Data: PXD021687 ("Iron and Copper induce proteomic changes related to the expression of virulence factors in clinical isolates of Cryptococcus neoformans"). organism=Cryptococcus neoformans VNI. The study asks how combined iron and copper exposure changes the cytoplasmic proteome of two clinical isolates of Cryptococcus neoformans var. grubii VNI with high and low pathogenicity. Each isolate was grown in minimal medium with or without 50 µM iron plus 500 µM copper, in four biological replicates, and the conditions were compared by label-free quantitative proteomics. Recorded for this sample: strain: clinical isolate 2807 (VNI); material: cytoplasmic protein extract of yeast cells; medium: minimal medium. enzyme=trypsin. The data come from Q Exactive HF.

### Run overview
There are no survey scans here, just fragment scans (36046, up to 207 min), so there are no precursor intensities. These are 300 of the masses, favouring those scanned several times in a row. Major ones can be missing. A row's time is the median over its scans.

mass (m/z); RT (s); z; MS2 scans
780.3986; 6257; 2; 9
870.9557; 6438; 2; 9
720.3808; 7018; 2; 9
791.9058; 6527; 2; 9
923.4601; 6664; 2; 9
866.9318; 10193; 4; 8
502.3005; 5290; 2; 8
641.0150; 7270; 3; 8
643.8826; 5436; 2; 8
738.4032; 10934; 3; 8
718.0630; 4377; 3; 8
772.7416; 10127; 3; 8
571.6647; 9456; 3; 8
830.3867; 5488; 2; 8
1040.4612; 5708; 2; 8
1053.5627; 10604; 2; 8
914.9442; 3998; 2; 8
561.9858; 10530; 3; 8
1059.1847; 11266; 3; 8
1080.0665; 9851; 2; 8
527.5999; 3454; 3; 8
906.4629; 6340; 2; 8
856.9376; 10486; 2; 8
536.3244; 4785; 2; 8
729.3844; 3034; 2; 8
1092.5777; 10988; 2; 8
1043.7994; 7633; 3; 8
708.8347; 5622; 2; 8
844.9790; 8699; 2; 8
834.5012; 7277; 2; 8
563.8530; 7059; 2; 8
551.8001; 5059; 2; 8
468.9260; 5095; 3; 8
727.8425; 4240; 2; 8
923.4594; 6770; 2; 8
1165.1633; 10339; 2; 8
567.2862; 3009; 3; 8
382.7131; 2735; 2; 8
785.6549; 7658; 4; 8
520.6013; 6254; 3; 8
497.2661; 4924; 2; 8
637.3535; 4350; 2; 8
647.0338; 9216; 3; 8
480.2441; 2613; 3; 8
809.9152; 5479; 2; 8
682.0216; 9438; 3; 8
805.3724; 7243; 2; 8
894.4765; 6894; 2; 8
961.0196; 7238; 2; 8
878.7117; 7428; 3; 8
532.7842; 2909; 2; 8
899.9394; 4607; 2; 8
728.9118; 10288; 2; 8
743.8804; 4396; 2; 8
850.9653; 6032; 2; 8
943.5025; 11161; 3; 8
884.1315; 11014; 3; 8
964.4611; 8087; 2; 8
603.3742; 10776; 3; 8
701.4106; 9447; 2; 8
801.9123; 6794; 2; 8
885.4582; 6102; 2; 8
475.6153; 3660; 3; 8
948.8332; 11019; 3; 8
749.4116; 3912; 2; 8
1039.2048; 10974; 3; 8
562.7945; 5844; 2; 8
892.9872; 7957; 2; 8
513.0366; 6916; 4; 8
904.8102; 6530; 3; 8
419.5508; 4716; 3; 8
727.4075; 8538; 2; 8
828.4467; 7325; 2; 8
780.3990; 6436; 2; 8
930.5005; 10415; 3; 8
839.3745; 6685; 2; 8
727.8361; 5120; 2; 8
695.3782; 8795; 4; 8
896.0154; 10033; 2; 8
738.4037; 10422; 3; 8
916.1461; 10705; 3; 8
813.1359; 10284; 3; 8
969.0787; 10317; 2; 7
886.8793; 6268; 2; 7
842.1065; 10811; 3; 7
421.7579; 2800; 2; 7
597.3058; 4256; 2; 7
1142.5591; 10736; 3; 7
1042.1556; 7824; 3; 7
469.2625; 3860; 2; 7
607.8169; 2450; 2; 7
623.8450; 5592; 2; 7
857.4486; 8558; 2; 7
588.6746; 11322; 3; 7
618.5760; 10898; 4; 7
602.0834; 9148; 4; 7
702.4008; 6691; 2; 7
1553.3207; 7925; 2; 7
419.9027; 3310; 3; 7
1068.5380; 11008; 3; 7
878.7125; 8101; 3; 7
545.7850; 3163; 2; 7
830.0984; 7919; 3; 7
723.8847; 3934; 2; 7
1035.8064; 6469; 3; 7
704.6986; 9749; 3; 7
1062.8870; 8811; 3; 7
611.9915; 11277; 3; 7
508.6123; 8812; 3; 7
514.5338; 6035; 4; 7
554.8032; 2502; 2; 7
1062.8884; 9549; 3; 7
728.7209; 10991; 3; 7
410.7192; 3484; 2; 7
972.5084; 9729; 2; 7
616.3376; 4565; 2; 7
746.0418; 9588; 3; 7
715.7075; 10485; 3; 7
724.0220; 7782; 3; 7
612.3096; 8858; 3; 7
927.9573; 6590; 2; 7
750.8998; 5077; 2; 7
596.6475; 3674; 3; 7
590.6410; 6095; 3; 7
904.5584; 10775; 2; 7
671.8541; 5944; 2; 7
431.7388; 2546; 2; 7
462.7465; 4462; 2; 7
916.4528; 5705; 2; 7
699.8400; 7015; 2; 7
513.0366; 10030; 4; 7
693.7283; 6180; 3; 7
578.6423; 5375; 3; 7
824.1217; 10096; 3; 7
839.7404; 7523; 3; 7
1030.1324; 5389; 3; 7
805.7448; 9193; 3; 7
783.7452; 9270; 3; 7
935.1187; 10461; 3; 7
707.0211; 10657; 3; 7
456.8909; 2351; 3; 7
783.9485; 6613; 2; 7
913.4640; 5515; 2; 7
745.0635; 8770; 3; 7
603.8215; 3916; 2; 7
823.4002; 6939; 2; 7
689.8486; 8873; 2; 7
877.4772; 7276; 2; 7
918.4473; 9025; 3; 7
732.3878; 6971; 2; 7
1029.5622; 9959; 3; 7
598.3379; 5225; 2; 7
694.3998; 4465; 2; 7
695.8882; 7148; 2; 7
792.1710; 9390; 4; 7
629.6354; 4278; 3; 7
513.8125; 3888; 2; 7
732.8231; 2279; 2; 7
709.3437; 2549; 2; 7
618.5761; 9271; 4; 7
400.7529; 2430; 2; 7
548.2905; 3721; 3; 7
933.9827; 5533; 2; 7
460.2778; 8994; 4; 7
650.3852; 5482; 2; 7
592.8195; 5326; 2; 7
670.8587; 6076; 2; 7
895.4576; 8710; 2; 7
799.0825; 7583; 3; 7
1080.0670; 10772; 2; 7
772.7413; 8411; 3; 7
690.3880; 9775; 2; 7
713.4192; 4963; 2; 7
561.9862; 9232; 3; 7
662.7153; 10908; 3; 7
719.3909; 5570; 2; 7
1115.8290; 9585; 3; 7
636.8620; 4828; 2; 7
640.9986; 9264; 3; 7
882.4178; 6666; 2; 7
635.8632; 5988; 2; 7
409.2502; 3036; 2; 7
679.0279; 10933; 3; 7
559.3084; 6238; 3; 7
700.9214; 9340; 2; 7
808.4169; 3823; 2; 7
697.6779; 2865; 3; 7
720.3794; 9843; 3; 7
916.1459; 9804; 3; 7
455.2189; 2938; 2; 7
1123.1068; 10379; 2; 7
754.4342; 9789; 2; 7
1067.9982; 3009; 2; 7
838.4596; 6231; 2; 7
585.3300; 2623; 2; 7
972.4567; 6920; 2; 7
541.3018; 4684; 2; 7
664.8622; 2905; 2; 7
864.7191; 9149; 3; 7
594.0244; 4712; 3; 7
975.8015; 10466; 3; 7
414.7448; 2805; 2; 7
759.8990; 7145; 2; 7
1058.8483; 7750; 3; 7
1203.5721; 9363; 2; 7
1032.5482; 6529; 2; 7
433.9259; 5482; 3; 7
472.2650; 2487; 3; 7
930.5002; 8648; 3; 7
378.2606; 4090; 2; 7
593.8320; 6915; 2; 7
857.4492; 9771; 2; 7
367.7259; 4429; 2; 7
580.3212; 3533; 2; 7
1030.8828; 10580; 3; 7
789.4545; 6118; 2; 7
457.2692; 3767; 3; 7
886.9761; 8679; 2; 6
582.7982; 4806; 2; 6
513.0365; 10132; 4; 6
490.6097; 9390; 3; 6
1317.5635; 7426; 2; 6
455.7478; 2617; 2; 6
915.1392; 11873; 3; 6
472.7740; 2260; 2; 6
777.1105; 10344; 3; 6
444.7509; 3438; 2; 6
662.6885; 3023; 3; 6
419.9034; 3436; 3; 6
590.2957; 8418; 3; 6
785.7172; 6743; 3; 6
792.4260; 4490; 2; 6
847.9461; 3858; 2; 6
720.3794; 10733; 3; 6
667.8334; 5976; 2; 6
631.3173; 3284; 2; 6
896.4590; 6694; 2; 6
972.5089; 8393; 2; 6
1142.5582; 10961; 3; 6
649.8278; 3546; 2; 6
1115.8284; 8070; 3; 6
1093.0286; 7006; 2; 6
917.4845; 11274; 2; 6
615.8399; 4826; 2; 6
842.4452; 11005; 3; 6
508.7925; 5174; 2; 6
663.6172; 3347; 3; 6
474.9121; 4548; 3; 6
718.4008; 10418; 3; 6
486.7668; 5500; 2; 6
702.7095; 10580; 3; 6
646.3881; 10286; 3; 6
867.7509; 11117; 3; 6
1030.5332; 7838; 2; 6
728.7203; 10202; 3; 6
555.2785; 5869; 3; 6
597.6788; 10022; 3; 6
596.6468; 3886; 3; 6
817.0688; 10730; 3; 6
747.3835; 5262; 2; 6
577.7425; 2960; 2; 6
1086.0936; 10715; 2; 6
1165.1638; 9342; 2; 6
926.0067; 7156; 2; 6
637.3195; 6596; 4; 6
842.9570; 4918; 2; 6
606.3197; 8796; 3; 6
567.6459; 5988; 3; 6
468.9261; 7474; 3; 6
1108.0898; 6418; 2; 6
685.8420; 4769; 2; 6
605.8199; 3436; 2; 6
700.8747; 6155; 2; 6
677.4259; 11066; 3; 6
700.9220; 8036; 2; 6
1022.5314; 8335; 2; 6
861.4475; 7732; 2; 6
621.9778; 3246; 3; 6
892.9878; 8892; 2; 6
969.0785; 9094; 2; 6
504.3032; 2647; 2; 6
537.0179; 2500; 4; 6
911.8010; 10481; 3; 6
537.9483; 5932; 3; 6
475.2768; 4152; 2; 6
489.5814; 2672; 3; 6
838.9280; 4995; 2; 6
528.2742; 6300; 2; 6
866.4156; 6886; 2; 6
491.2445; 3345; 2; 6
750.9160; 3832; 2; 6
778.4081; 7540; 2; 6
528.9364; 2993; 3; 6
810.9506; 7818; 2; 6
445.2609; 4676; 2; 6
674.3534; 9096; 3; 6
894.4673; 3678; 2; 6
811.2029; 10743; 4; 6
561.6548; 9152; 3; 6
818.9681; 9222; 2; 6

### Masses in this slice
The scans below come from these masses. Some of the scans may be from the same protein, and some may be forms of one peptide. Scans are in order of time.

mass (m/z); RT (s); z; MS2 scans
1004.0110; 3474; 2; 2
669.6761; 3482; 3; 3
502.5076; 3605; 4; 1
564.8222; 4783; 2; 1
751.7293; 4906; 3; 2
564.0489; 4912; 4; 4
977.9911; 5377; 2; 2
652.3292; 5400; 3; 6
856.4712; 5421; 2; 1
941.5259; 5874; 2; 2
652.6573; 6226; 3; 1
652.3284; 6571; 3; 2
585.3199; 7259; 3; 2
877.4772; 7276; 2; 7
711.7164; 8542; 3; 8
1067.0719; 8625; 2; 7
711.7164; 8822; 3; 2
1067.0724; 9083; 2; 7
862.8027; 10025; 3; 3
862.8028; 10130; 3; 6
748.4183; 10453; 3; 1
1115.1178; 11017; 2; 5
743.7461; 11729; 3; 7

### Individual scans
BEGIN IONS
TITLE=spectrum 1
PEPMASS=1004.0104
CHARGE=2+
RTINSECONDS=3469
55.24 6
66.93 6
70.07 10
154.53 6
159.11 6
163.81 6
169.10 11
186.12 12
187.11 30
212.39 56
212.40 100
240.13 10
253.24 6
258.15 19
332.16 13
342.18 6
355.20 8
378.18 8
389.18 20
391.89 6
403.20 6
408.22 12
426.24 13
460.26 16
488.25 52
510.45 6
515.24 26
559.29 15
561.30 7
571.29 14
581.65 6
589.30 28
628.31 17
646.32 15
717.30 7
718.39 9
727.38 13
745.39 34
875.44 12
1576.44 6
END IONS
Leading candidate: SVAPAYGVPVVLHSDHC[Carbamidomethyl]AK
Confidence in the match: almost certain
Labelled peaks: 70.07 -> immonium P; 159.11 -> a2; 169.10 -> b2-18; 187.11 -> b2; 240.13 -> b3-18; 258.15 -> b3; 332.16 -> int PAY; 355.20 -> b4; 378.18 -> y3; 389.18 -> int PAYG; 403.20 -> int APAY; 408.22 -> b5-18; 426.24 -> b5; 488.25 -> int PAYGV; 515.24 -> y4; 561.30 -> a6; 571.29 -> b6-18; 589.30 -> b6; 628.31 -> b7-18; 646.32 -> b7; 717.30 -> y6; 727.38 -> b8-18; 745.39 -> b8; 875.44 -> y16^2

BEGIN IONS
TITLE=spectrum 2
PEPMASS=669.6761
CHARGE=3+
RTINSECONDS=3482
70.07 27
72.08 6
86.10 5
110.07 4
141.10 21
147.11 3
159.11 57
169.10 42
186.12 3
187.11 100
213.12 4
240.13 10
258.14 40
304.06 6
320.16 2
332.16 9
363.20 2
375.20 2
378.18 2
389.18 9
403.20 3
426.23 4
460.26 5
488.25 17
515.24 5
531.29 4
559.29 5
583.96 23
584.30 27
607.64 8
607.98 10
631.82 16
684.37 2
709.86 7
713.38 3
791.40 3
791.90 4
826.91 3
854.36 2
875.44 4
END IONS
Same neutral mass as scan 1, in a different charge state and at about the same time. Shared peaks include scan 1's b2, b3, b5, y3, y4 and y16^2.
Leading candidate: SVAPAYGVPVVLHSDHC[Carbamidomethyl]AK
Confidence in the match: almost certain
Labelled peaks: 70.07 -> immonium P; 72.08 -> immonium V; 86.10 -> immonium L/I; 110.07 -> immonium H; 147.11 -> y1; 159.11 -> a2; 169.10 -> b2-18; 187.11 -> b2; 240.13 -> b3-18; 258.14 -> b3; 320.16 -> int YGV; 332.16 -> int PAY; 378.18 -> y3; 389.18 -> int PAYG; 403.20 -> int APAY; 426.23 -> b5; 488.25 -> int PAYGV; 515.24 -> y4; 583.96 -> y16^3; 584.30 -> y16^3+i; 607.64 -> y17^3; 607.98 -> y17^3+i; 631.82 -> y11^2; 709.86 -> y13^2; 791.40 -> y14^2; 791.90 -> y14^2+i; 826.91 -> y15^2; 854.36 -> y7; 875.44 -> y16^2

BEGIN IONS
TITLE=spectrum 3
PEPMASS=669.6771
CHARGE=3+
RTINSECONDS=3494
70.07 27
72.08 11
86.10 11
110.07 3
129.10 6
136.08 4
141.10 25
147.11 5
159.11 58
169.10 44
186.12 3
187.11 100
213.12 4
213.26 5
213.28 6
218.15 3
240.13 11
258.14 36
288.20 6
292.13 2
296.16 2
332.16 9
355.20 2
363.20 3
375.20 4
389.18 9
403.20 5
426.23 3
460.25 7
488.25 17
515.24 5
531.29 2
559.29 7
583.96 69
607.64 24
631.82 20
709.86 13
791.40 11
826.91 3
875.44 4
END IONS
The same precursor as scan 2 and at about the same time. Shared peaks include scan 2's y4, y11^2, y13^2, y14^2, y15^2, y16^2, y16^3 and y17^3.
Leading candidate: SVAPAYGVPVVLHSDHC[Carbamidomethyl]AK
Confidence in the match: almost certain
Labelled peaks: 70.07 -> immonium P; 72.08 -> immonium V; 86.10 -> immonium L/I; 110.07 -> immonium H; 129.10 -> y1-18; 136.08 -> immonium Y; 147.11 -> y1; 159.11 -> a2; 169.10 -> b2-18; 187.11 -> b2; 218.15 -> y2; 240.13 -> b3-18; 258.14 -> b3; 292.13 -> int AYG; 332.16 -> int PAY; 355.20 -> b4; 389.18 -> int PAYG; 403.20 -> int APAY; 426.23 -> b5; 488.25 -> int PAYGV; 515.24 -> y4; 583.96 -> y16^3; 607.64 -> y17^3; 631.82 -> y11^2; 709.86 -> y13^2; 791.40 -> y14^2; 826.91 -> y15^2; 875.44 -> y16^2

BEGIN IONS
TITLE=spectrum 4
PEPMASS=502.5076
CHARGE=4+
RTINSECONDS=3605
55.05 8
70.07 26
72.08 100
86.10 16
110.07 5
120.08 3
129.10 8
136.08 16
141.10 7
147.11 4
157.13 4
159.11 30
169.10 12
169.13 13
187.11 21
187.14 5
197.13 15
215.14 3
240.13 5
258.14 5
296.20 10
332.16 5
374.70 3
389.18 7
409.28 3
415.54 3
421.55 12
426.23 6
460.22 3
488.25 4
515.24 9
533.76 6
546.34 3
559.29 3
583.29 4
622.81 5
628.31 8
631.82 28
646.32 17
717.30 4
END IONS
Same neutral mass as scan 1, at another charge, but 2 min later. Recurring here: scan 1's b2, b3, b5, b7, y4 and y6.
Leading candidate: SVAPAYGVPVVLHSDHC[Carbamidomethyl]AK
Confidence in the match: almost certain
Labelled peaks: 70.07 -> immonium P; 72.08 -> immonium V; 86.10 -> immonium L/I; 110.07 -> immonium H; 129.10 -> y1-18; 136.08 -> immonium Y; 147.11 -> y1; 159.11 -> a2; 169.10 -> b2-18; 169.13 -> int VP-28; 187.11 -> b2; 197.13 -> int VP; 240.13 -> b3-18; 258.14 -> b3; 296.20 -> int VPV; 332.16 -> int PAY; 389.18 -> int PAYG; 409.28 -> int PVVL; 421.55 -> y11^3; 426.23 -> b5; 488.25 -> int PAYGV; 515.24 -> y4; 533.76 -> y9^2; 546.34 -> int PVVLH; 583.29 -> y10^2; 622.81 -> y11-18^2; 628.31 -> b7-18; 631.82 -> y11^2; 646.32 -> b7; 717.30 -> y6

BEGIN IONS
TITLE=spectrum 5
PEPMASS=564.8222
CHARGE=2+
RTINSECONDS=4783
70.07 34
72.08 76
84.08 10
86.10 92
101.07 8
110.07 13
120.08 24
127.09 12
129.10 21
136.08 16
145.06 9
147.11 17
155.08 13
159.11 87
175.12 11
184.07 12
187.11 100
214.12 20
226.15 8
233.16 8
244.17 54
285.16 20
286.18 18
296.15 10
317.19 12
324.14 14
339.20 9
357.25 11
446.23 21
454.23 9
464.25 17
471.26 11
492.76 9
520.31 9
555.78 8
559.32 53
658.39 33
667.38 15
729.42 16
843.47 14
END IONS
Leading candidate: SVVNAVLEAAR
Confidence in the match: almost certain
Labelled peaks: 72.08 -> immonium V; 86.10 -> immonium L/I; 159.11 -> a2; 175.12 -> y1; 187.11 -> b2; 214.12 -> int VN; 285.16 -> int VNA; 286.18 -> b3; 317.19 -> y3; 446.23 -> y4; 454.23 -> b5-17; 471.26 -> b5; 559.32 -> y5; 658.39 -> y6; 729.42 -> y7; 843.47 -> y8

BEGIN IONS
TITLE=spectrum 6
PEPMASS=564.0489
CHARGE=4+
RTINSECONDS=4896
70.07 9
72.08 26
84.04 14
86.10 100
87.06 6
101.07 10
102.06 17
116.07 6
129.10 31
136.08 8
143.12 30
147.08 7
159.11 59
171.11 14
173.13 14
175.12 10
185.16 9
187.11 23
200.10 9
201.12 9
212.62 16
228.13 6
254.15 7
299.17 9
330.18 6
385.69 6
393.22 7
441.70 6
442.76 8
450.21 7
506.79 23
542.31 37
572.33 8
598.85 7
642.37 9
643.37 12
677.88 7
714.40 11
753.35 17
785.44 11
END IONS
Leading candidate: GLKNDNQEASIAGAVAAAHFIR
Confidence in the match: almost certain
Labelled peaks: 72.08 -> immonium V; 84.04 -> immonium E-18; 86.10 -> immonium L/I; 87.06 -> immonium N; 101.07 -> immonium Q; 102.06 -> immonium E; 143.12 -> a2; 171.11 -> b2; 173.13 -> int SI-28; 175.12 -> y1; 200.10 -> int AGA; 201.12 -> int SI; 228.13 -> int GAV; 299.17 -> int AGAV; 385.69 -> b7^2; 393.22 -> y7^2; 441.70 -> b8-17^2; 442.76 -> y8^2; 450.21 -> b8^2; 506.79 -> y10^2; 542.31 -> y11^2; 572.33 -> y4; 598.85 -> y12^2; 642.37 -> y13^2; 643.37 -> y5; 677.88 -> y14^2; 714.40 -> y6; 753.35 -> b7-17; 785.44 -> y7

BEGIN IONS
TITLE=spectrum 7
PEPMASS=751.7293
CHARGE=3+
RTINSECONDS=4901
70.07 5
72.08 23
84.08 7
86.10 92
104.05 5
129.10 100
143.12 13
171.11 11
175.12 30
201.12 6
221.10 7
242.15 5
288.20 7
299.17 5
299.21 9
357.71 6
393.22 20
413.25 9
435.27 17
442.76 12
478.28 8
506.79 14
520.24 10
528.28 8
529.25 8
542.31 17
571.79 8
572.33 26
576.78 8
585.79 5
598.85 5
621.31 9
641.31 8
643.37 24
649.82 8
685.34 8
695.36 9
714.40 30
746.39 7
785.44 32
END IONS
The same neutral mass as scan 6, at another charge and at about the same time. Recurring here: that scan's y5, y6, y7, y7^2, y8^2, y10^2, y11^2 and y12^2.
Leading candidate: GLKNDNQEASIAGAVAAAHFIR
Confidence in the match: almost certain
Labelled peaks: 72.08 -> immonium V; 84.08 -> immonium K-17; 86.10 -> immonium L/I; 143.12 -> a2; 171.11 -> b2; 175.12 -> y1; 201.12 -> int SI; 242.15 -> int IAG; 288.20 -> y2; 299.17 -> int AGAV; 299.21 -> b3; 357.71 -> y6^2; 393.22 -> y7^2; 413.25 -> b4; 435.27 -> y3; 442.76 -> y8^2; 478.28 -> y9^2; 506.79 -> y10^2; 520.24 -> b10-18^2; 528.28 -> b5; 529.25 -> b10^2; 542.31 -> y11^2; 572.33 -> y4; 576.78 -> b11-18^2; 585.79 -> b11^2; 598.85 -> y12^2; 621.31 -> b12^2; 641.31 -> b13-17^2; 643.37 -> y5; 649.82 -> b13^2; 685.34 -> b14^2; 714.40 -> y6; 785.44 -> y7

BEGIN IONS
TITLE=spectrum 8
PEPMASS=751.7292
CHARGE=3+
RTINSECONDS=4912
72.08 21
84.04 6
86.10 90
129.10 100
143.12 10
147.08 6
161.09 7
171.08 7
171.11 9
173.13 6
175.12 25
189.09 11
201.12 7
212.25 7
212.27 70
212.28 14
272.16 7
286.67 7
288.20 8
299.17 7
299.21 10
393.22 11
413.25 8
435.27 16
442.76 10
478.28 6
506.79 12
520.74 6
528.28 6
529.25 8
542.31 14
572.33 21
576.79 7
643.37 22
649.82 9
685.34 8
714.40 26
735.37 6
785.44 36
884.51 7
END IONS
The same precursor as scan 7 and at about the same time. The peaks in common include scan 7's y5, y6, y7, y7^2, y8^2, y9^2, y10^2 and y11^2.
Leading candidate: GLKNDNQEASIAGAVAAAHFIR
Confidence in the match: almost certain
Labelled peaks: 72.08 -> immonium V; 84.04 -> immonium E-18; 86.10 -> immonium L/I; 143.12 -> a2; 171.11 -> b2; 173.13 -> int SI-28; 175.12 -> y1; 201.12 -> int SI; 272.16 -> int ASI; 286.67 -> y4^2; 288.20 -> y2; 299.17 -> int AGAV; 299.21 -> b3; 393.22 -> y7^2; 413.25 -> b4; 435.27 -> y3; 442.76 -> y8^2; 478.28 -> y9^2; 506.79 -> y10^2; 528.28 -> b5; 529.25 -> b10^2; 542.31 -> y11^2; 572.33 -> y4; 576.79 -> b11-18^2; 643.37 -> y5; 649.82 -> b13^2; 685.34 -> b14^2; 714.40 -> y6; 785.44 -> y7; 884.51 -> y8

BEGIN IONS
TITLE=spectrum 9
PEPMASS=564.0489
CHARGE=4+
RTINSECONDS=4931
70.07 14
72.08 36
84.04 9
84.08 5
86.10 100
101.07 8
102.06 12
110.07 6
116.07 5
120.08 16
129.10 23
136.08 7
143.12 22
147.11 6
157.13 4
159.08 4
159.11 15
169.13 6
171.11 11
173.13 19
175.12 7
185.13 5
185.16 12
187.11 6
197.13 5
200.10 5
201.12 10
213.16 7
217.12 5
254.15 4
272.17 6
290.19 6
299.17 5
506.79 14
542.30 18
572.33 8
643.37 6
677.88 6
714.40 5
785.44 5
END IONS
Same precursor as scan 6. The peaks in common include scan 6's y1, y4, y5, y6, y7, y10^2, y11^2 and y14^2.
Leading candidate: GLKNDNQEASIAGAVAAAHFIR
Confidence in the match: highly likely
Labelled peaks: 72.08 -> immonium V; 84.04 -> immonium E-18; 84.08 -> immonium K-17; 86.10 -> immonium L/I; 101.07 -> immonium Q; 102.06 -> immonium E; 110.07 -> immonium H; 120.08 -> immonium F; 143.12 -> a2; 157.13 -> int IA-28; 159.08 -> int AS; 171.11 -> b2; 173.13 -> int SI-28; 175.12 -> y1; 185.13 -> int IA; 200.10 -> int AGA; 201.12 -> int SI; 299.17 -> int AGAV; 506.79 -> y10^2; 542.30 -> y11^2; 572.33 -> y4; 643.37 -> y5; 677.88 -> y14^2; 714.40 -> y6; 785.44 -> y7

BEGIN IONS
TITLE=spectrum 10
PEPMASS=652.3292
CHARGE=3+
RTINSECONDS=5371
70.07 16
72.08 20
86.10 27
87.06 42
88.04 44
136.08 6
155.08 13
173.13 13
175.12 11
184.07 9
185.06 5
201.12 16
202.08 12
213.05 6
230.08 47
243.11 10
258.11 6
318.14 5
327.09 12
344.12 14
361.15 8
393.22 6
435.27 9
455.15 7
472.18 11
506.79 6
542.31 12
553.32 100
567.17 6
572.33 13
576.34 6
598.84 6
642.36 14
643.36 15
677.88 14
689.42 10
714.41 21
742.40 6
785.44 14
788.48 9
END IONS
Against scan 8, this peptide measures about 298.20 Da lighter. The peaks in common include that scan's y3, y4, y5, y6, y7, y7^2, y10^2 and y11^2. Moved by the same mass: scan 8's b5 to 230.08 (b2 here).
Leading candidate: NDNQEASIAGAVAAAHFIR
Confidence in the match: almost certain
Labelled peaks: 72.08 -> immonium V; 86.10 -> immonium L/I; 87.06 -> a1; 88.04 -> immonium D; 173.13 -> int SI-28; 175.12 -> y1; 201.12 -> int SI; 202.08 -> a2; 213.05 -> b2-17; 230.08 -> b2; 243.11 -> int NQ; 258.11 -> int QE; 327.09 -> b3-17; 344.12 -> b3; 393.22 -> y7^2; 435.27 -> y3; 455.15 -> b4-17; 472.18 -> b4; 506.79 -> y10^2; 542.31 -> y11^2; 572.33 -> y4; 598.84 -> y12^2; 642.36 -> y13^2; 643.36 -> y5; 677.88 -> y14^2; 714.41 -> y6; 742.40 -> y15^2; 785.44 -> y7

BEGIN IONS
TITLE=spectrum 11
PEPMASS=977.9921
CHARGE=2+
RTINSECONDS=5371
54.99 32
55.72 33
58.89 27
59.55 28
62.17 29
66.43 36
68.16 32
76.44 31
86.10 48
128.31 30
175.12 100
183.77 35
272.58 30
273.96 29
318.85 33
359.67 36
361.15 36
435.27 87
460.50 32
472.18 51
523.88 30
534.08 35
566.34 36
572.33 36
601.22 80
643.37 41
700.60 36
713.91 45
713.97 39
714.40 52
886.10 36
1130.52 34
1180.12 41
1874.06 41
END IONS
Same neutral mass as scan 10, in a different charge state and at about the same time. Recurring here: that scan's b4, y1, y3, y4, y5 and y6.
Leading candidate: NDNQEASIAGAVAAAHFIR
Confidence in the match: highly likely
Labelled peaks: 86.10 -> immonium L/I; 175.12 -> y1; 435.27 -> y3; 472.18 -> b4; 572.33 -> y4; 601.22 -> b5; 643.37 -> y5; 714.40 -> y6

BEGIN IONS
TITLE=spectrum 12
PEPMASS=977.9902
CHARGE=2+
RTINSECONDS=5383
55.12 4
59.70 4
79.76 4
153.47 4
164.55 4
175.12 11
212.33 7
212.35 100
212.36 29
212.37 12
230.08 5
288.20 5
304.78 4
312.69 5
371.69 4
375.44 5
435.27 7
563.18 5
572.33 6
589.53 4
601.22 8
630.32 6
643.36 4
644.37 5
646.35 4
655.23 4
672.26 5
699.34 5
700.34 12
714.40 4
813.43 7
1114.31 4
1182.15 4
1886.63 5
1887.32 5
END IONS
Same neutral mass as scan 10, in a different charge state and at about the same time. Recurring here: scan 10's b2, y1, y3, y4, y5 and y6.
Leading candidate: NDNQEASIAGAVAAAHFIR
Confidence in the match: almost certain
Labelled peaks: 175.12 -> y1; 230.08 -> b2; 288.20 -> y2; 435.27 -> y3; 572.33 -> y4; 601.22 -> b5; 643.36 -> y5; 655.23 -> b6-17; 672.26 -> b6; 714.40 -> y6

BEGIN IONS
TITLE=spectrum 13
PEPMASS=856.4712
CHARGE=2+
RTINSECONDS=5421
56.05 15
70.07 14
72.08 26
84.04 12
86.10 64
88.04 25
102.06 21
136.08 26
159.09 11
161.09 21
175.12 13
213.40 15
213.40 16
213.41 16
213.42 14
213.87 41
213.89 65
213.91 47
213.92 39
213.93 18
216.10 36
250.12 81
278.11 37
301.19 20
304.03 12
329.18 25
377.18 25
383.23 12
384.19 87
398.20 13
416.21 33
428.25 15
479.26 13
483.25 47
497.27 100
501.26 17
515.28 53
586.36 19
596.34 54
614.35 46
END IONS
Leading candidate: SGALSVVPAGVITGDNVR
Confidence in the match: highly likely
Labelled peaks: 70.07 -> immonium P; 72.08 -> immonium V; 86.10 -> immonium L/I; 88.04 -> immonium D; 175.12 -> y1; 216.10 -> b3; 301.19 -> a4; 329.18 -> b4; 383.23 -> int SVVP; 398.20 -> b5-18; 416.21 -> b5; 497.27 -> b6-18; 515.28 -> b6; 586.36 -> a7; 596.34 -> b7-18; 614.35 -> b7

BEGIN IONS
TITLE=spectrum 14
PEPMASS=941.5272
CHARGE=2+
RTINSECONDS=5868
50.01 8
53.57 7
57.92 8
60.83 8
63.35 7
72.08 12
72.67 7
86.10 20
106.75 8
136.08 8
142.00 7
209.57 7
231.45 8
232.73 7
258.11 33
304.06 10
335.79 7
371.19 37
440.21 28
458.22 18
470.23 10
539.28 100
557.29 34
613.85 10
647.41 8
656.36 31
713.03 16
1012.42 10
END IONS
Leading candidate: [Acetyl]-SGALSVVPAGVITGDNVRK
Confidence in the match: highly likely
Labelled peaks: 72.08 -> immonium V; 86.10 -> immonium L/I; 258.11 -> b3; 371.19 -> b4; 440.21 -> b5-18; 458.22 -> b5; 539.28 -> b6-18; 557.29 -> b6; 613.85 -> y12^2; 656.36 -> b7

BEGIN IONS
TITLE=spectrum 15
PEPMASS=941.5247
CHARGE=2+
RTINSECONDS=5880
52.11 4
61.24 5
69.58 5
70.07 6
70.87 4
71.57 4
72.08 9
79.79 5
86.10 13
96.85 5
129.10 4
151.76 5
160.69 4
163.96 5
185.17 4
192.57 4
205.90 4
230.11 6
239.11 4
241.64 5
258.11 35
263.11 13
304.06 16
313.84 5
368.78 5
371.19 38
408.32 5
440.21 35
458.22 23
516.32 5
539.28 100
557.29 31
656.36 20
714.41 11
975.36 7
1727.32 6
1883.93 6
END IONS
Same precursor as scan 14 and at about the same time. Shared peaks include that scan's b3, b4, b5, b6 and b7.
Leading candidate: [Acetyl]-SGALSVVPAGVITGDNVRK
Confidence in the match: highly likely
Labelled peaks: 70.07 -> immonium P; 72.08 -> immonium V; 86.10 -> immonium L/I; 129.10 -> y1-18; 230.11 -> a3; 258.11 -> b3; 371.19 -> b4; 440.21 -> b5-18; 458.22 -> b5; 516.32 -> y4; 539.28 -> b6-18; 557.29 -> b6; 656.36 -> b7

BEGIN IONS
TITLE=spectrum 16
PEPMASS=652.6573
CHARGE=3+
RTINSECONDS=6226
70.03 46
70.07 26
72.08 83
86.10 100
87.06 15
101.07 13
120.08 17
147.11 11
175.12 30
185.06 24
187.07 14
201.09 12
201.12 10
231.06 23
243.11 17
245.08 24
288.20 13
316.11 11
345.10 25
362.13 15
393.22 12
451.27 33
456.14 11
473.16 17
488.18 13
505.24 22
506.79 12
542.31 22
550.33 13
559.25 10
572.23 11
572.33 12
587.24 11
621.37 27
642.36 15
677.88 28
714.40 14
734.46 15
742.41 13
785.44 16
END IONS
Compared with scan 11, this peptide measures about 0.98 Da heavier. Recurring here: that scan's y1, y4 and y6. Moved by the same mass: scan 11's b4 to 473.16.
Leading candidate: N[Deamidated]DNQEASIAGAVAAAHFIR
Confidence in the match: highly likely
Labelled peaks: 72.08 -> immonium V; 86.10 -> immonium L/I; 87.06 -> immonium N; 101.07 -> immonium Q; 120.08 -> immonium F; 175.12 -> y1; 201.09 -> int EA; 201.12 -> int SI; 231.06 -> b2; 243.11 -> int NQ; 288.20 -> y2; 345.10 -> b3; 393.22 -> y7^2; 456.14 -> b4-17; 473.16 -> b4; 506.79 -> y10^2; 542.31 -> y11^2; 572.33 -> y4; 642.36 -> y13^2; 677.88 -> y14^2; 714.40 -> y6; 742.41 -> y15^2; 785.44 -> y7

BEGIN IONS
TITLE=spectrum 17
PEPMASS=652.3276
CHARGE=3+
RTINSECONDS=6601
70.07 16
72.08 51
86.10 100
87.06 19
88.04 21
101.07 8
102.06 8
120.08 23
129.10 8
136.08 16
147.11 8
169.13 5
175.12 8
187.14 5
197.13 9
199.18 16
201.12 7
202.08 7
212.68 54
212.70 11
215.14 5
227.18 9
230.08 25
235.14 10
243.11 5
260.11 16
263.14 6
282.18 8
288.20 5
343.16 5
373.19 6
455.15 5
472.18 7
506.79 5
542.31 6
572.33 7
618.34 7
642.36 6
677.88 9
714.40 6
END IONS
Same precursor as scan 10, but 20 min later. Recurring here: that scan's b4, y1, y4, y6, y10^2, y11^2, y13^2 and y14^2.
Leading candidate: NDNQEASIAGAVAAAHFIR
Confidence in the match: almost certain
Labelled peaks: 72.08 -> immonium V; 86.10 -> immonium L/I; 87.06 -> a1; 88.04 -> immonium D; 101.07 -> immonium Q; 102.06 -> immonium E; 120.08 -> immonium F; 175.12 -> y1; 201.12 -> int SI; 202.08 -> a2; 230.08 -> b2; 243.11 -> int NQ; 288.20 -> y2; 455.15 -> b4-17; 472.18 -> b4; 506.79 -> y10^2; 542.31 -> y11^2; 572.33 -> y4; 642.36 -> y13^2; 677.88 -> y14^2; 714.40 -> y6

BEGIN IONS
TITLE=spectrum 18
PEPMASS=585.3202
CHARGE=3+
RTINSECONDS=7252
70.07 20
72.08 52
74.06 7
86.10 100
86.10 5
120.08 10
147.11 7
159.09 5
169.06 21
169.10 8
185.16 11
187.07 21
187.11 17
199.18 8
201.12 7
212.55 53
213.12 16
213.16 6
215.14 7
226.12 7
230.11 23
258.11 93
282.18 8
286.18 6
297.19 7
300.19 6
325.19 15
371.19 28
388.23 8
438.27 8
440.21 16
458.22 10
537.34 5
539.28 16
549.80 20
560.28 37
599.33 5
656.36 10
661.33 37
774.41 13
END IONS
Compared with scan 13, the neutral mass is about 42.01 Da heavier. Moved by the same mass: scan 13's b3 to 258.11, b4 to 371.19, b5 to 458.22, b7 to 656.36.
Leading candidate: [Acetyl]-SGALSVVPAGVITGDNVR
Confidence in the match: almost certain
Labelled peaks: 70.07 -> immonium P; 72.08 -> immonium V; 74.06 -> immonium T; 86.10 -> immonium L/I; 169.06 -> b2-18; 169.10 -> int PA; 185.16 -> int VI-28; 187.07 -> b2; 187.11 -> int SV; 201.12 -> int LS; 213.16 -> int VI; 215.14 -> int IT; 226.12 -> int PAG; 230.11 -> a3; 258.11 -> b3; 282.18 -> int LSV-18; 286.18 -> int SVV; 300.19 -> int LSV; 325.19 -> int VPAG; 371.19 -> b4; 388.23 -> y3; 438.27 -> int PAGVI; 440.21 -> b5-18; 458.22 -> b5; 539.28 -> b6-18; 549.80 -> y11^2; 560.28 -> y5; 599.33 -> y12^2; 656.36 -> b7; 661.33 -> y6; 774.41 -> y7

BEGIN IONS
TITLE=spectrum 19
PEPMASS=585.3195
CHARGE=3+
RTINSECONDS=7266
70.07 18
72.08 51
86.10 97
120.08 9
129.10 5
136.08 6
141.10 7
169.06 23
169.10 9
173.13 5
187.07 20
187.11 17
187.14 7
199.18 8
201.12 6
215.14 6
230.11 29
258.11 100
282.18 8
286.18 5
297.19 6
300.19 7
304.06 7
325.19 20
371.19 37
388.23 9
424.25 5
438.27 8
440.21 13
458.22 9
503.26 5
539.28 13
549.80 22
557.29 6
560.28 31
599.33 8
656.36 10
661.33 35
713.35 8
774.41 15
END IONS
The same precursor as scan 18 and at about the same time. The peaks in common include that scan's b5, b7, y3, y5, y6, y7, y11^2 and y12^2.
Leading candidate: [Acetyl]-SGALSVVPAGVITGDNVR
Confidence in the match: almost certain
Labelled peaks: 70.07 -> immonium P; 72.08 -> immonium V; 86.10 -> immonium L/I; 141.10 -> int PA-28; 169.06 -> b2-18; 169.10 -> int PA; 173.13 -> int LS-28; 187.07 -> b2; 187.11 -> int SV; 187.14 -> int IT-28; 201.12 -> int LS; 215.14 -> int IT; 230.11 -> a3; 258.11 -> b3; 282.18 -> int LSV-18; 286.18 -> int SVV; 300.19 -> int LSV; 325.19 -> int VPAG; 371.19 -> b4; 388.23 -> y3; 438.27 -> int PAGVI; 440.21 -> b5-18; 458.22 -> b5; 503.26 -> y4; 539.28 -> b6-18; 549.80 -> y11^2; 557.29 -> b6; 560.28 -> y5; 599.33 -> y12^2; 656.36 -> b7; 661.33 -> y6; 774.41 -> y7

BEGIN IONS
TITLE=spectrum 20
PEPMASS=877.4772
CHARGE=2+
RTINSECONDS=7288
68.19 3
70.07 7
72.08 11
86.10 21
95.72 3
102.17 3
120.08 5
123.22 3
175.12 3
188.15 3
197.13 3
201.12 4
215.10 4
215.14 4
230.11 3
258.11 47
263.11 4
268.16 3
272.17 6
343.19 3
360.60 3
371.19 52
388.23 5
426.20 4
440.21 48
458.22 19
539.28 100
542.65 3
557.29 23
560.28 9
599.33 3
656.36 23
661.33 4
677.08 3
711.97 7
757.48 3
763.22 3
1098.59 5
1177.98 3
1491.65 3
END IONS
The same neutral mass as scan 18, in a different charge state. Shared peaks include that scan's b3, b4, b5, b7, y3, y5, y6 and y12^2.
Leading candidate: [Acetyl]-SGALSVVPAGVITGDNVR
Confidence in the match: almost certain
Labelled peaks: 70.07 -> immonium P; 72.08 -> immonium V; 86.10 -> immonium L/I; 175.12 -> y1; 197.13 -> int VP; 201.12 -> int LS; 215.14 -> int IT; 230.11 -> a3; 258.11 -> b3; 268.16 -> int VPA; 343.19 -> a4; 371.19 -> b4; 388.23 -> y3; 440.21 -> b5-18; 458.22 -> b5; 539.28 -> b6-18; 557.29 -> b6; 560.28 -> y5; 599.33 -> y12^2; 656.36 -> b7; 661.33 -> y6; 1098.59 -> y11

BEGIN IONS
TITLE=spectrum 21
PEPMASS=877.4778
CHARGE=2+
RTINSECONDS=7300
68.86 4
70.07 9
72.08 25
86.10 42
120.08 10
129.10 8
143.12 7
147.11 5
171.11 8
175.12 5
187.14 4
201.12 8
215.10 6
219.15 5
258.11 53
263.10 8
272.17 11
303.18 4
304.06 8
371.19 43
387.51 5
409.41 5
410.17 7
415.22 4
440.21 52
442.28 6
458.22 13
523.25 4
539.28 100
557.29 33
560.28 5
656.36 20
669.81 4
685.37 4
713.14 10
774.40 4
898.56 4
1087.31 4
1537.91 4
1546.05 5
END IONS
Same precursor as scan 20 and at about the same time. Shared peaks include scan 20's b3, b4, b5, b6, b7, y1 and y5.
Leading candidate: [Acetyl]-SGALSVVPAGVITGDNVR
Confidence in the match: highly likely
Labelled peaks: 70.07 -> immonium P; 72.08 -> immonium V; 86.10 -> immonium L/I; 175.12 -> y1; 201.12 -> int LS; 258.11 -> b3; 371.19 -> b4; 440.21 -> b5-18; 458.22 -> b5; 539.28 -> b6-18; 557.29 -> b6; 560.28 -> y5; 656.36 -> b7; 774.40 -> y7

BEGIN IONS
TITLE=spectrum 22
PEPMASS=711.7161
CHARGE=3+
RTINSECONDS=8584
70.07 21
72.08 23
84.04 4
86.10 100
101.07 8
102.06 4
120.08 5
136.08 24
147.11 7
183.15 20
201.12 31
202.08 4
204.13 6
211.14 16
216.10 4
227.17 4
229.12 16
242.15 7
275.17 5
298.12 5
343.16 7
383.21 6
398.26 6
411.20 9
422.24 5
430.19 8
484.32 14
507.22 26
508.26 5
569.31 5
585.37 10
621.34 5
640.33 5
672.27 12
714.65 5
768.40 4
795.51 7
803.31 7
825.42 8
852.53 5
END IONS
Leading candidate: DINSPIILQVSQGGAAFFAGK
Confidence in the match: almost certain
Labelled peaks: 70.07 -> immonium P; 72.08 -> immonium V; 84.04 -> immonium Q-17; 86.10 -> immonium L/I; 101.07 -> immonium Q; 120.08 -> immonium F; 147.11 -> y1; 183.15 -> int PI-28; 201.12 -> a2; 202.08 -> int NS; 204.13 -> y2; 211.14 -> int PI; 216.10 -> int SQ; 227.17 -> int II; 229.12 -> b2; 242.15 -> int LQ; 275.17 -> y3; 343.16 -> b3; 422.24 -> y4; 430.19 -> b4; 569.31 -> y5; 640.33 -> b6; 768.40 -> y8; 825.42 -> y9
Likely also present: IAAQHGILIEAYGPLTPVLR, charge 3, m/z 711.41; its peaks: 484.32 -> y4; 585.37 -> y5; 795.51 -> y7; 852.53 -> y8

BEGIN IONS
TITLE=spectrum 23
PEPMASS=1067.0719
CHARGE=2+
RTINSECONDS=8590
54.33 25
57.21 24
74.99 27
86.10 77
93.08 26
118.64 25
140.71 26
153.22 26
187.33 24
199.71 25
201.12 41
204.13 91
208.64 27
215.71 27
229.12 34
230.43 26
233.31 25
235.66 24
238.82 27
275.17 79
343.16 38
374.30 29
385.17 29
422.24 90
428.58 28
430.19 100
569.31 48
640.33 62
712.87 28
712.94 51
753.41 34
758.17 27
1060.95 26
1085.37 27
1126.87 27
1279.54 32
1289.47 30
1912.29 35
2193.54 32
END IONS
The same neutral mass as scan 22, in a different charge state and at about the same time. The peaks in common include that scan's b2, b3, b4, b6, y2, y3, y4 and y5.
Leading candidate: DINSPIILQVSQGGAAFFAGK
Confidence in the match: highly likely
Labelled peaks: 86.10 -> immonium L/I; 201.12 -> a2; 204.13 -> y2; 229.12 -> b2; 275.17 -> y3; 343.16 -> b3; 422.24 -> y4; 430.19 -> b4; 569.31 -> y5; 640.33 -> b6; 753.41 -> b7

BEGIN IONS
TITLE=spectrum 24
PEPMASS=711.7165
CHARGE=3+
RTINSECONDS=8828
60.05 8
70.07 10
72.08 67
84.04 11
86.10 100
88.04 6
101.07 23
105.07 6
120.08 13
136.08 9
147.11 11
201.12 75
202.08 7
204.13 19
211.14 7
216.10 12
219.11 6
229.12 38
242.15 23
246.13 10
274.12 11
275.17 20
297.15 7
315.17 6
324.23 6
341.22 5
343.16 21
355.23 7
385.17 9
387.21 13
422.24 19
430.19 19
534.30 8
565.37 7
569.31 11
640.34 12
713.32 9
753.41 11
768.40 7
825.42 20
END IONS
The same precursor as scan 22, but 4 min later. Recurring here: scan 22's b4, y1, y2, y3, y4, y5, y8 and y9.
Leading candidate: DINSPIILQVSQGGAAFFAGK
Confidence in the match: almost certain
Labelled peaks: 60.05 -> immonium S; 70.07 -> immonium P; 72.08 -> immonium V; 84.04 -> immonium Q-17; 86.10 -> immonium L/I; 88.04 -> a1; 101.07 -> immonium Q; 120.08 -> immonium F; 147.11 -> y1; 201.12 -> a2; 202.08 -> int NS; 204.13 -> y2; 211.14 -> int PI; 216.10 -> int SQ; 219.11 -> int AF; 229.12 -> b2; 242.15 -> int LQ; 275.17 -> y3; 315.17 -> a3; 324.23 -> int PII; 341.22 -> int LQV; 343.16 -> b3; 355.23 -> int ILQ; 422.24 -> y4; 430.19 -> b4; 565.37 -> int PIILQ; 569.31 -> y5; 753.41 -> b7; 768.40 -> y8; 825.42 -> y9

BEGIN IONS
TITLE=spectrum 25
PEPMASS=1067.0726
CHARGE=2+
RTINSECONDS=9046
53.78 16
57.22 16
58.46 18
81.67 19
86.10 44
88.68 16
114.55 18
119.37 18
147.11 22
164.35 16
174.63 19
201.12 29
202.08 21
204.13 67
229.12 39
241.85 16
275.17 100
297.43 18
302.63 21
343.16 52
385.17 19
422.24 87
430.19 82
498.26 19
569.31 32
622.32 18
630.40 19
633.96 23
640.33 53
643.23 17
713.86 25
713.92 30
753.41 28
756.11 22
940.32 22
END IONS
Same precursor as scan 23, but 8 min later. The peaks in common include scan 23's b3, b4, b6, b7, y2, y3, y4 and y5.
Leading candidate: DINSPIILQVSQGGAAFFAGK
Confidence in the match: almost certain
Labelled peaks: 86.10 -> immonium L/I; 147.11 -> y1; 201.12 -> a2; 202.08 -> int NS; 204.13 -> y2; 229.12 -> b2; 275.17 -> y3; 343.16 -> b3; 422.24 -> y4; 430.19 -> b4; 569.31 -> y5; 622.32 -> b6-18; 640.33 -> b6; 753.41 -> b7

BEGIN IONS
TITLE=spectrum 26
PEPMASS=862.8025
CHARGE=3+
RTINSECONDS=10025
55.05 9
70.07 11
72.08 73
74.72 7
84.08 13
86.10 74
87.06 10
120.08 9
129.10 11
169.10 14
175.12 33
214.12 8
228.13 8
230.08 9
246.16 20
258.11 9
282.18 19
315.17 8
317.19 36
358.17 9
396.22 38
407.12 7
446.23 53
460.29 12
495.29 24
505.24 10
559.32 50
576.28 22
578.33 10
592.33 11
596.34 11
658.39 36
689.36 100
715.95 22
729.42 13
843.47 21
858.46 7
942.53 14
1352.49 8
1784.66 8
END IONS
Relative to scan 5, the neutral mass is about 1457.76 Da heavier. Shared peaks include that scan's y1, y3, y4, y5, y6, y7 and y8.
Leading candidate: DNKFAIPAINVTSSSVVNAVLEAAR
Confidence in the match: almost certain
Labelled peaks: 70.07 -> immonium P; 72.08 -> immonium V; 84.08 -> immonium K-17; 86.10 -> immonium L/I; 87.06 -> immonium N; 120.08 -> immonium F; 169.10 -> int PA; 175.12 -> y1; 214.12 -> int NV; 228.13 -> int IN; 230.08 -> b2; 246.16 -> y2; 282.18 -> int AIP; 315.17 -> int NVT; 317.19 -> y3; 358.17 -> b3; 396.22 -> int PAIN; 446.23 -> y4; 460.29 -> int KFAI; 495.29 -> int PAINV; 505.24 -> b4; 559.32 -> y5; 576.28 -> b5; 592.33 -> b11^2; 596.34 -> int PAINVT; 658.39 -> y6; 689.36 -> b6; 729.42 -> y7; 843.47 -> y8; 942.53 -> y9

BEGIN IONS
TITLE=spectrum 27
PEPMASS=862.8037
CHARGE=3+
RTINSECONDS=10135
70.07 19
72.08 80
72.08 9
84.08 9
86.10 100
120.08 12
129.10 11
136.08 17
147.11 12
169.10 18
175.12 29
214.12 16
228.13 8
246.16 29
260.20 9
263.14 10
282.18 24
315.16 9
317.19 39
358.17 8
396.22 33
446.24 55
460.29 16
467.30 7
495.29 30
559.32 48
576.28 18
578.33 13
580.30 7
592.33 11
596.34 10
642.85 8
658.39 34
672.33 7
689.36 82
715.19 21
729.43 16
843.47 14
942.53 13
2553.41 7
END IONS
The same precursor as scan 26, but 2 min later. The peaks in common include scan 26's y2, y3, y4, y5, y6, y7, y8 and y9.
Leading candidate: DNKFAIPAINVTSSSVVNAVLEAAR
Confidence in the match: almost certain
Labelled peaks: 70.07 -> immonium P; 72.08 -> immonium V; 84.08 -> immonium K-17; 86.10 -> immonium L/I; 120.08 -> immonium F; 169.10 -> int PA; 175.12 -> y1; 214.12 -> int NV; 228.13 -> int IN; 246.16 -> y2; 282.18 -> int AIP; 315.16 -> int NVT; 317.19 -> y3; 358.17 -> b3; 396.22 -> int PAIN; 446.24 -> y4; 460.29 -> int KFAI; 495.29 -> int PAINV; 559.32 -> y5; 576.28 -> b5; 592.33 -> b11^2; 596.34 -> int PAINVT; 642.85 -> b12^2; 658.39 -> y6; 672.33 -> b6-17; 689.36 -> b6; 729.43 -> y7; 843.47 -> y8; 942.53 -> y9

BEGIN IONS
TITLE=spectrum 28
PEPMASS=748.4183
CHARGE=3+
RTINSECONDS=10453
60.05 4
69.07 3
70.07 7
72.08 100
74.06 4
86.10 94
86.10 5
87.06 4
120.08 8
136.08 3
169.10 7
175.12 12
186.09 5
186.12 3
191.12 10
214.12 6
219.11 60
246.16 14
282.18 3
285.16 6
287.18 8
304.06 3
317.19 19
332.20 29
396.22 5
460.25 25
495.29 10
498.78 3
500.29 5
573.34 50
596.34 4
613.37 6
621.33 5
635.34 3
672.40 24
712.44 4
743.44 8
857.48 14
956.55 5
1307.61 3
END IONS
Compared with scan 26, the neutral mass is about 343.15 Da lighter. Recurring here: that scan's y1, y2 and y3.
Leading candidate: FAIPAINVTSSSVVNAVLE[Methyl]AAR
Confidence in the match: highly likely
Labelled peaks: 60.05 -> immonium S; 70.07 -> immonium P; 72.08 -> immonium V; 74.06 -> immonium T; 86.10 -> immonium L/I; 87.06 -> immonium N; 120.08 -> immonium F; 169.10 -> int PA; 175.12 -> y1; 186.09 -> int NA; 186.12 -> int NV-28; 191.12 -> a2; 214.12 -> int NV; 219.11 -> b2; 246.16 -> y2; 282.18 -> int AIP; 285.16 -> int VNA; 317.19 -> y3; 332.20 -> b3; 396.22 -> int PAIN; 460.25 -> y4; 495.29 -> int PAINV; 500.29 -> b5; 573.34 -> y5; 596.34 -> int PAINVT; 613.37 -> b6; 672.40 -> y6; 743.44 -> y7; 857.48 -> y8; 956.55 -> y9

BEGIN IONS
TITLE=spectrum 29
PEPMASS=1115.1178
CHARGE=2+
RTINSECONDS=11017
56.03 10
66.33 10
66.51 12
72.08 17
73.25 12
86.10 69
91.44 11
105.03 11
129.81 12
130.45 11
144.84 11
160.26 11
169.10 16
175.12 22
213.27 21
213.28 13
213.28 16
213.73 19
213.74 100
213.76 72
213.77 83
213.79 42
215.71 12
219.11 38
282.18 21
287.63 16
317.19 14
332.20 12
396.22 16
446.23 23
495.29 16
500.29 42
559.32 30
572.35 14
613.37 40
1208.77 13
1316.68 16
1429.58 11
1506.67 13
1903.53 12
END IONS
Relative to scan 28, this peptide measures about 14.01 Da lighter. Shared peaks include scan 28's b2, b3, b5, b6, y1 and y3. Shifted by that mass: that scan's y4 to 446.23, y5 to 559.32.
Leading candidate: FAIPAINVTSSSVVNAVLEAAR
Confidence in the match: highly likely
Labelled peaks: 72.08 -> immonium V; 86.10 -> immonium L/I; 175.12 -> y1; 219.11 -> b2; 282.18 -> int AIP; 317.19 -> y3; 332.20 -> b3; 396.22 -> int PAIN; 446.23 -> y4; 495.29 -> int PAINV; 500.29 -> b5; 559.32 -> y5; 613.37 -> b6

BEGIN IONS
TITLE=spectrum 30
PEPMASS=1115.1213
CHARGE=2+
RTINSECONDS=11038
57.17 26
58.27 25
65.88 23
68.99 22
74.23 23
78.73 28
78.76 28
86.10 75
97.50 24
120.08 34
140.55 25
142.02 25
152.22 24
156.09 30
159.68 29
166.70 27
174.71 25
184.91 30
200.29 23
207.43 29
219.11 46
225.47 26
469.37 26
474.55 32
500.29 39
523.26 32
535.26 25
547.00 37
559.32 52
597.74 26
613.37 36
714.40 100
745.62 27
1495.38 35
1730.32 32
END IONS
The same precursor as scan 29 and at about the same time. The peaks in common include scan 29's b2, b5, b6 and y5.
Leading candidate: FAIPAINVTSSSVVNAVLEAAR
Confidence in the match: about even
Labelled peaks: 86.10 -> immonium L/I; 120.08 -> immonium F; 219.11 -> b2; 500.29 -> b5; 559.32 -> y5; 613.37 -> b6

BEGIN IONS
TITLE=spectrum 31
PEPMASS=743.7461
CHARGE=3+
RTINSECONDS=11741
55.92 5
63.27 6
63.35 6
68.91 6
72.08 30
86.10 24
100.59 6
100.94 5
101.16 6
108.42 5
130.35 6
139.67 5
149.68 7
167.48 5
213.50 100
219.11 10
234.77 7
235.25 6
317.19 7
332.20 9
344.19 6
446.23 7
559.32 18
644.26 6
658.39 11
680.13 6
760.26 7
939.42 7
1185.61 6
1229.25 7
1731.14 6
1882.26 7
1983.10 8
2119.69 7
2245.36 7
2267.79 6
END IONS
Same neutral mass as scan 29, in a different charge state, but 12 min later. Recurring here: scan 29's b2, b3, y3, y4 and y5.
Leading candidate: FAIPAINVTSSSVVNAVLEAAR
Confidence in the match: highly likely
Labelled peaks: 72.08 -> immonium V; 86.10 -> immonium L/I; 219.11 -> b2; 317.19 -> y3; 332.20 -> b3; 446.23 -> y4; 559.32 -> y5; 658.39 -> y6

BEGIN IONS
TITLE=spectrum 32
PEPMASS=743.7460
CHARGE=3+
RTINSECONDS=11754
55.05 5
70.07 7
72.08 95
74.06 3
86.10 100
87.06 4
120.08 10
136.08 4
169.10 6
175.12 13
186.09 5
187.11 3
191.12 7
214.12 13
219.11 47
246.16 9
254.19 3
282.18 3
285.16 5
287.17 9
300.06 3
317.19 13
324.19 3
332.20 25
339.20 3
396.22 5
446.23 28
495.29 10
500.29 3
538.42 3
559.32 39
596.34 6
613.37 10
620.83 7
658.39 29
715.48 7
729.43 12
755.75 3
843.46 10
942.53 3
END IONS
Same precursor as scan 31 and at about the same time. Recurring here: scan 31's b2, b3, y3, y4, y5 and y6.
Leading candidate: FAIPAINVTSSSVVNAVLEAAR
Confidence in the match: almost certain
Labelled peaks: 70.07 -> immonium P; 72.08 -> immonium V; 74.06 -> immonium T; 86.10 -> immonium L/I; 87.06 -> immonium N; 120.08 -> immonium F; 169.10 -> int PA; 175.12 -> y1; 186.09 -> int NA; 187.11 -> int SV; 191.12 -> a2; 214.12 -> int NV; 219.11 -> b2; 246.16 -> y2; 282.18 -> int AIP; 285.16 -> int VNA; 317.19 -> y3; 332.20 -> b3; 396.22 -> int PAIN; 446.23 -> y4; 495.29 -> int PAINV; 500.29 -> b5; 559.32 -> y5; 596.34 -> int PAINVT; 613.37 -> b6; 658.39 -> y6; 729.43 -> y7; 843.46 -> y8; 942.53 -> y9

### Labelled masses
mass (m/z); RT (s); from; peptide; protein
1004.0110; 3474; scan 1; SVAPAYGVPVVLHSDHC[Carbamidomethyl]AK; Fructose-bisphosphate aldolase (J9VI18)
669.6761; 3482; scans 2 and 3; SVAPAYGVPVVLHSDHC[Carbamidomethyl]AK; Fructose-bisphosphate aldolase (J9VI18)
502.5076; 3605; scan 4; SVAPAYGVPVVLHSDHC[Carbamidomethyl]AK; Fructose-bisphosphate aldolase (J9VI18)
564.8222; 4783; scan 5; SVVNAVLEAAR; Fructose-bisphosphate aldolase (J9VI18)
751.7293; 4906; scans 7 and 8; GLKNDNQEASIAGAVAAAHFIR; Fructose-bisphosphate aldolase (J9VI18)
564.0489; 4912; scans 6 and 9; GLKNDNQEASIAGAVAAAHFIR; Fructose-bisphosphate aldolase (J9VI18)
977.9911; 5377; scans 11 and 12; NDNQEASIAGAVAAAHFIR; Fructose-bisphosphate aldolase (J9VI18)
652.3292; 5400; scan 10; NDNQEASIAGAVAAAHFIR; Fructose-bisphosphate aldolase (J9VI18)
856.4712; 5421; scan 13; SGALSVVPAGVITGDNVR; Fructose-bisphosphate aldolase (J9VI18)
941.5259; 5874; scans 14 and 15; [Acetyl]-SGALSVVPAGVITGDNVRK; Fructose-bisphosphate aldolase (J9VI18)
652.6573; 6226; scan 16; N[Deamidated]DNQEASIAGAVAAAHFIR; Fructose-bisphosphate aldolase (J9VI18)
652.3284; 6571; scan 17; NDNQEASIAGAVAAAHFIR; Fructose-bisphosphate aldolase (J9VI18)
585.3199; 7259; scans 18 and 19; [Acetyl]-SGALSVVPAGVITGDNVR; Fructose-bisphosphate aldolase (J9VI18)
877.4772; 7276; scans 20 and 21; [Acetyl]-SGALSVVPAGVITGDNVR; Fructose-bisphosphate aldolase (J9VI18)
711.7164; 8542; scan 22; DINSPIILQVSQGGAAFFAGK; Fructose-bisphosphate aldolase (J9VI18)
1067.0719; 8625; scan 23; DINSPIILQVSQGGAAFFAGK; Fructose-bisphosphate aldolase (J9VI18)
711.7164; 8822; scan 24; DINSPIILQVSQGGAAFFAGK; Fructose-bisphosphate aldolase (J9VI18)
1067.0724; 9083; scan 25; DINSPIILQVSQGGAAFFAGK; Fructose-bisphosphate aldolase (J9VI18)
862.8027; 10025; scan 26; DNKFAIPAINVTSSSVVNAVLEAAR; Fructose-bisphosphate aldolase (J9VI18)
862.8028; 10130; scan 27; DNKFAIPAINVTSSSVVNAVLEAAR; Fructose-bisphosphate aldolase (J9VI18)
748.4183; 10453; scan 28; FAIPAINVTSSSVVNAVLE[Methyl]AAR; Fructose-bisphosphate aldolase (J9VI18)
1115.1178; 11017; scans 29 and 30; FAIPAINVTSSSVVNAVLEAAR; Fructose-bisphosphate aldolase (J9VI18)
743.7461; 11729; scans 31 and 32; FAIPAINVTSSSVVNAVLEAAR; Fructose-bisphosphate aldolase (J9VI18)

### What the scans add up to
- Scans 1, 2, 3, 4, 5, 6, 7, 8, 9, 10, 11, 12, 13, 14, 15, 16, 17, 18, 19, 20, 21, 22, 23, 24, 25, 26, 27, 28, 29, 31 and 32: 9 peptides of Fructose-bisphosphate aldolase (CNAG_06770, J9VI18). These scans cover residues 2-20 and 27-113 of its 359 residues. Scan 30 may belong here too.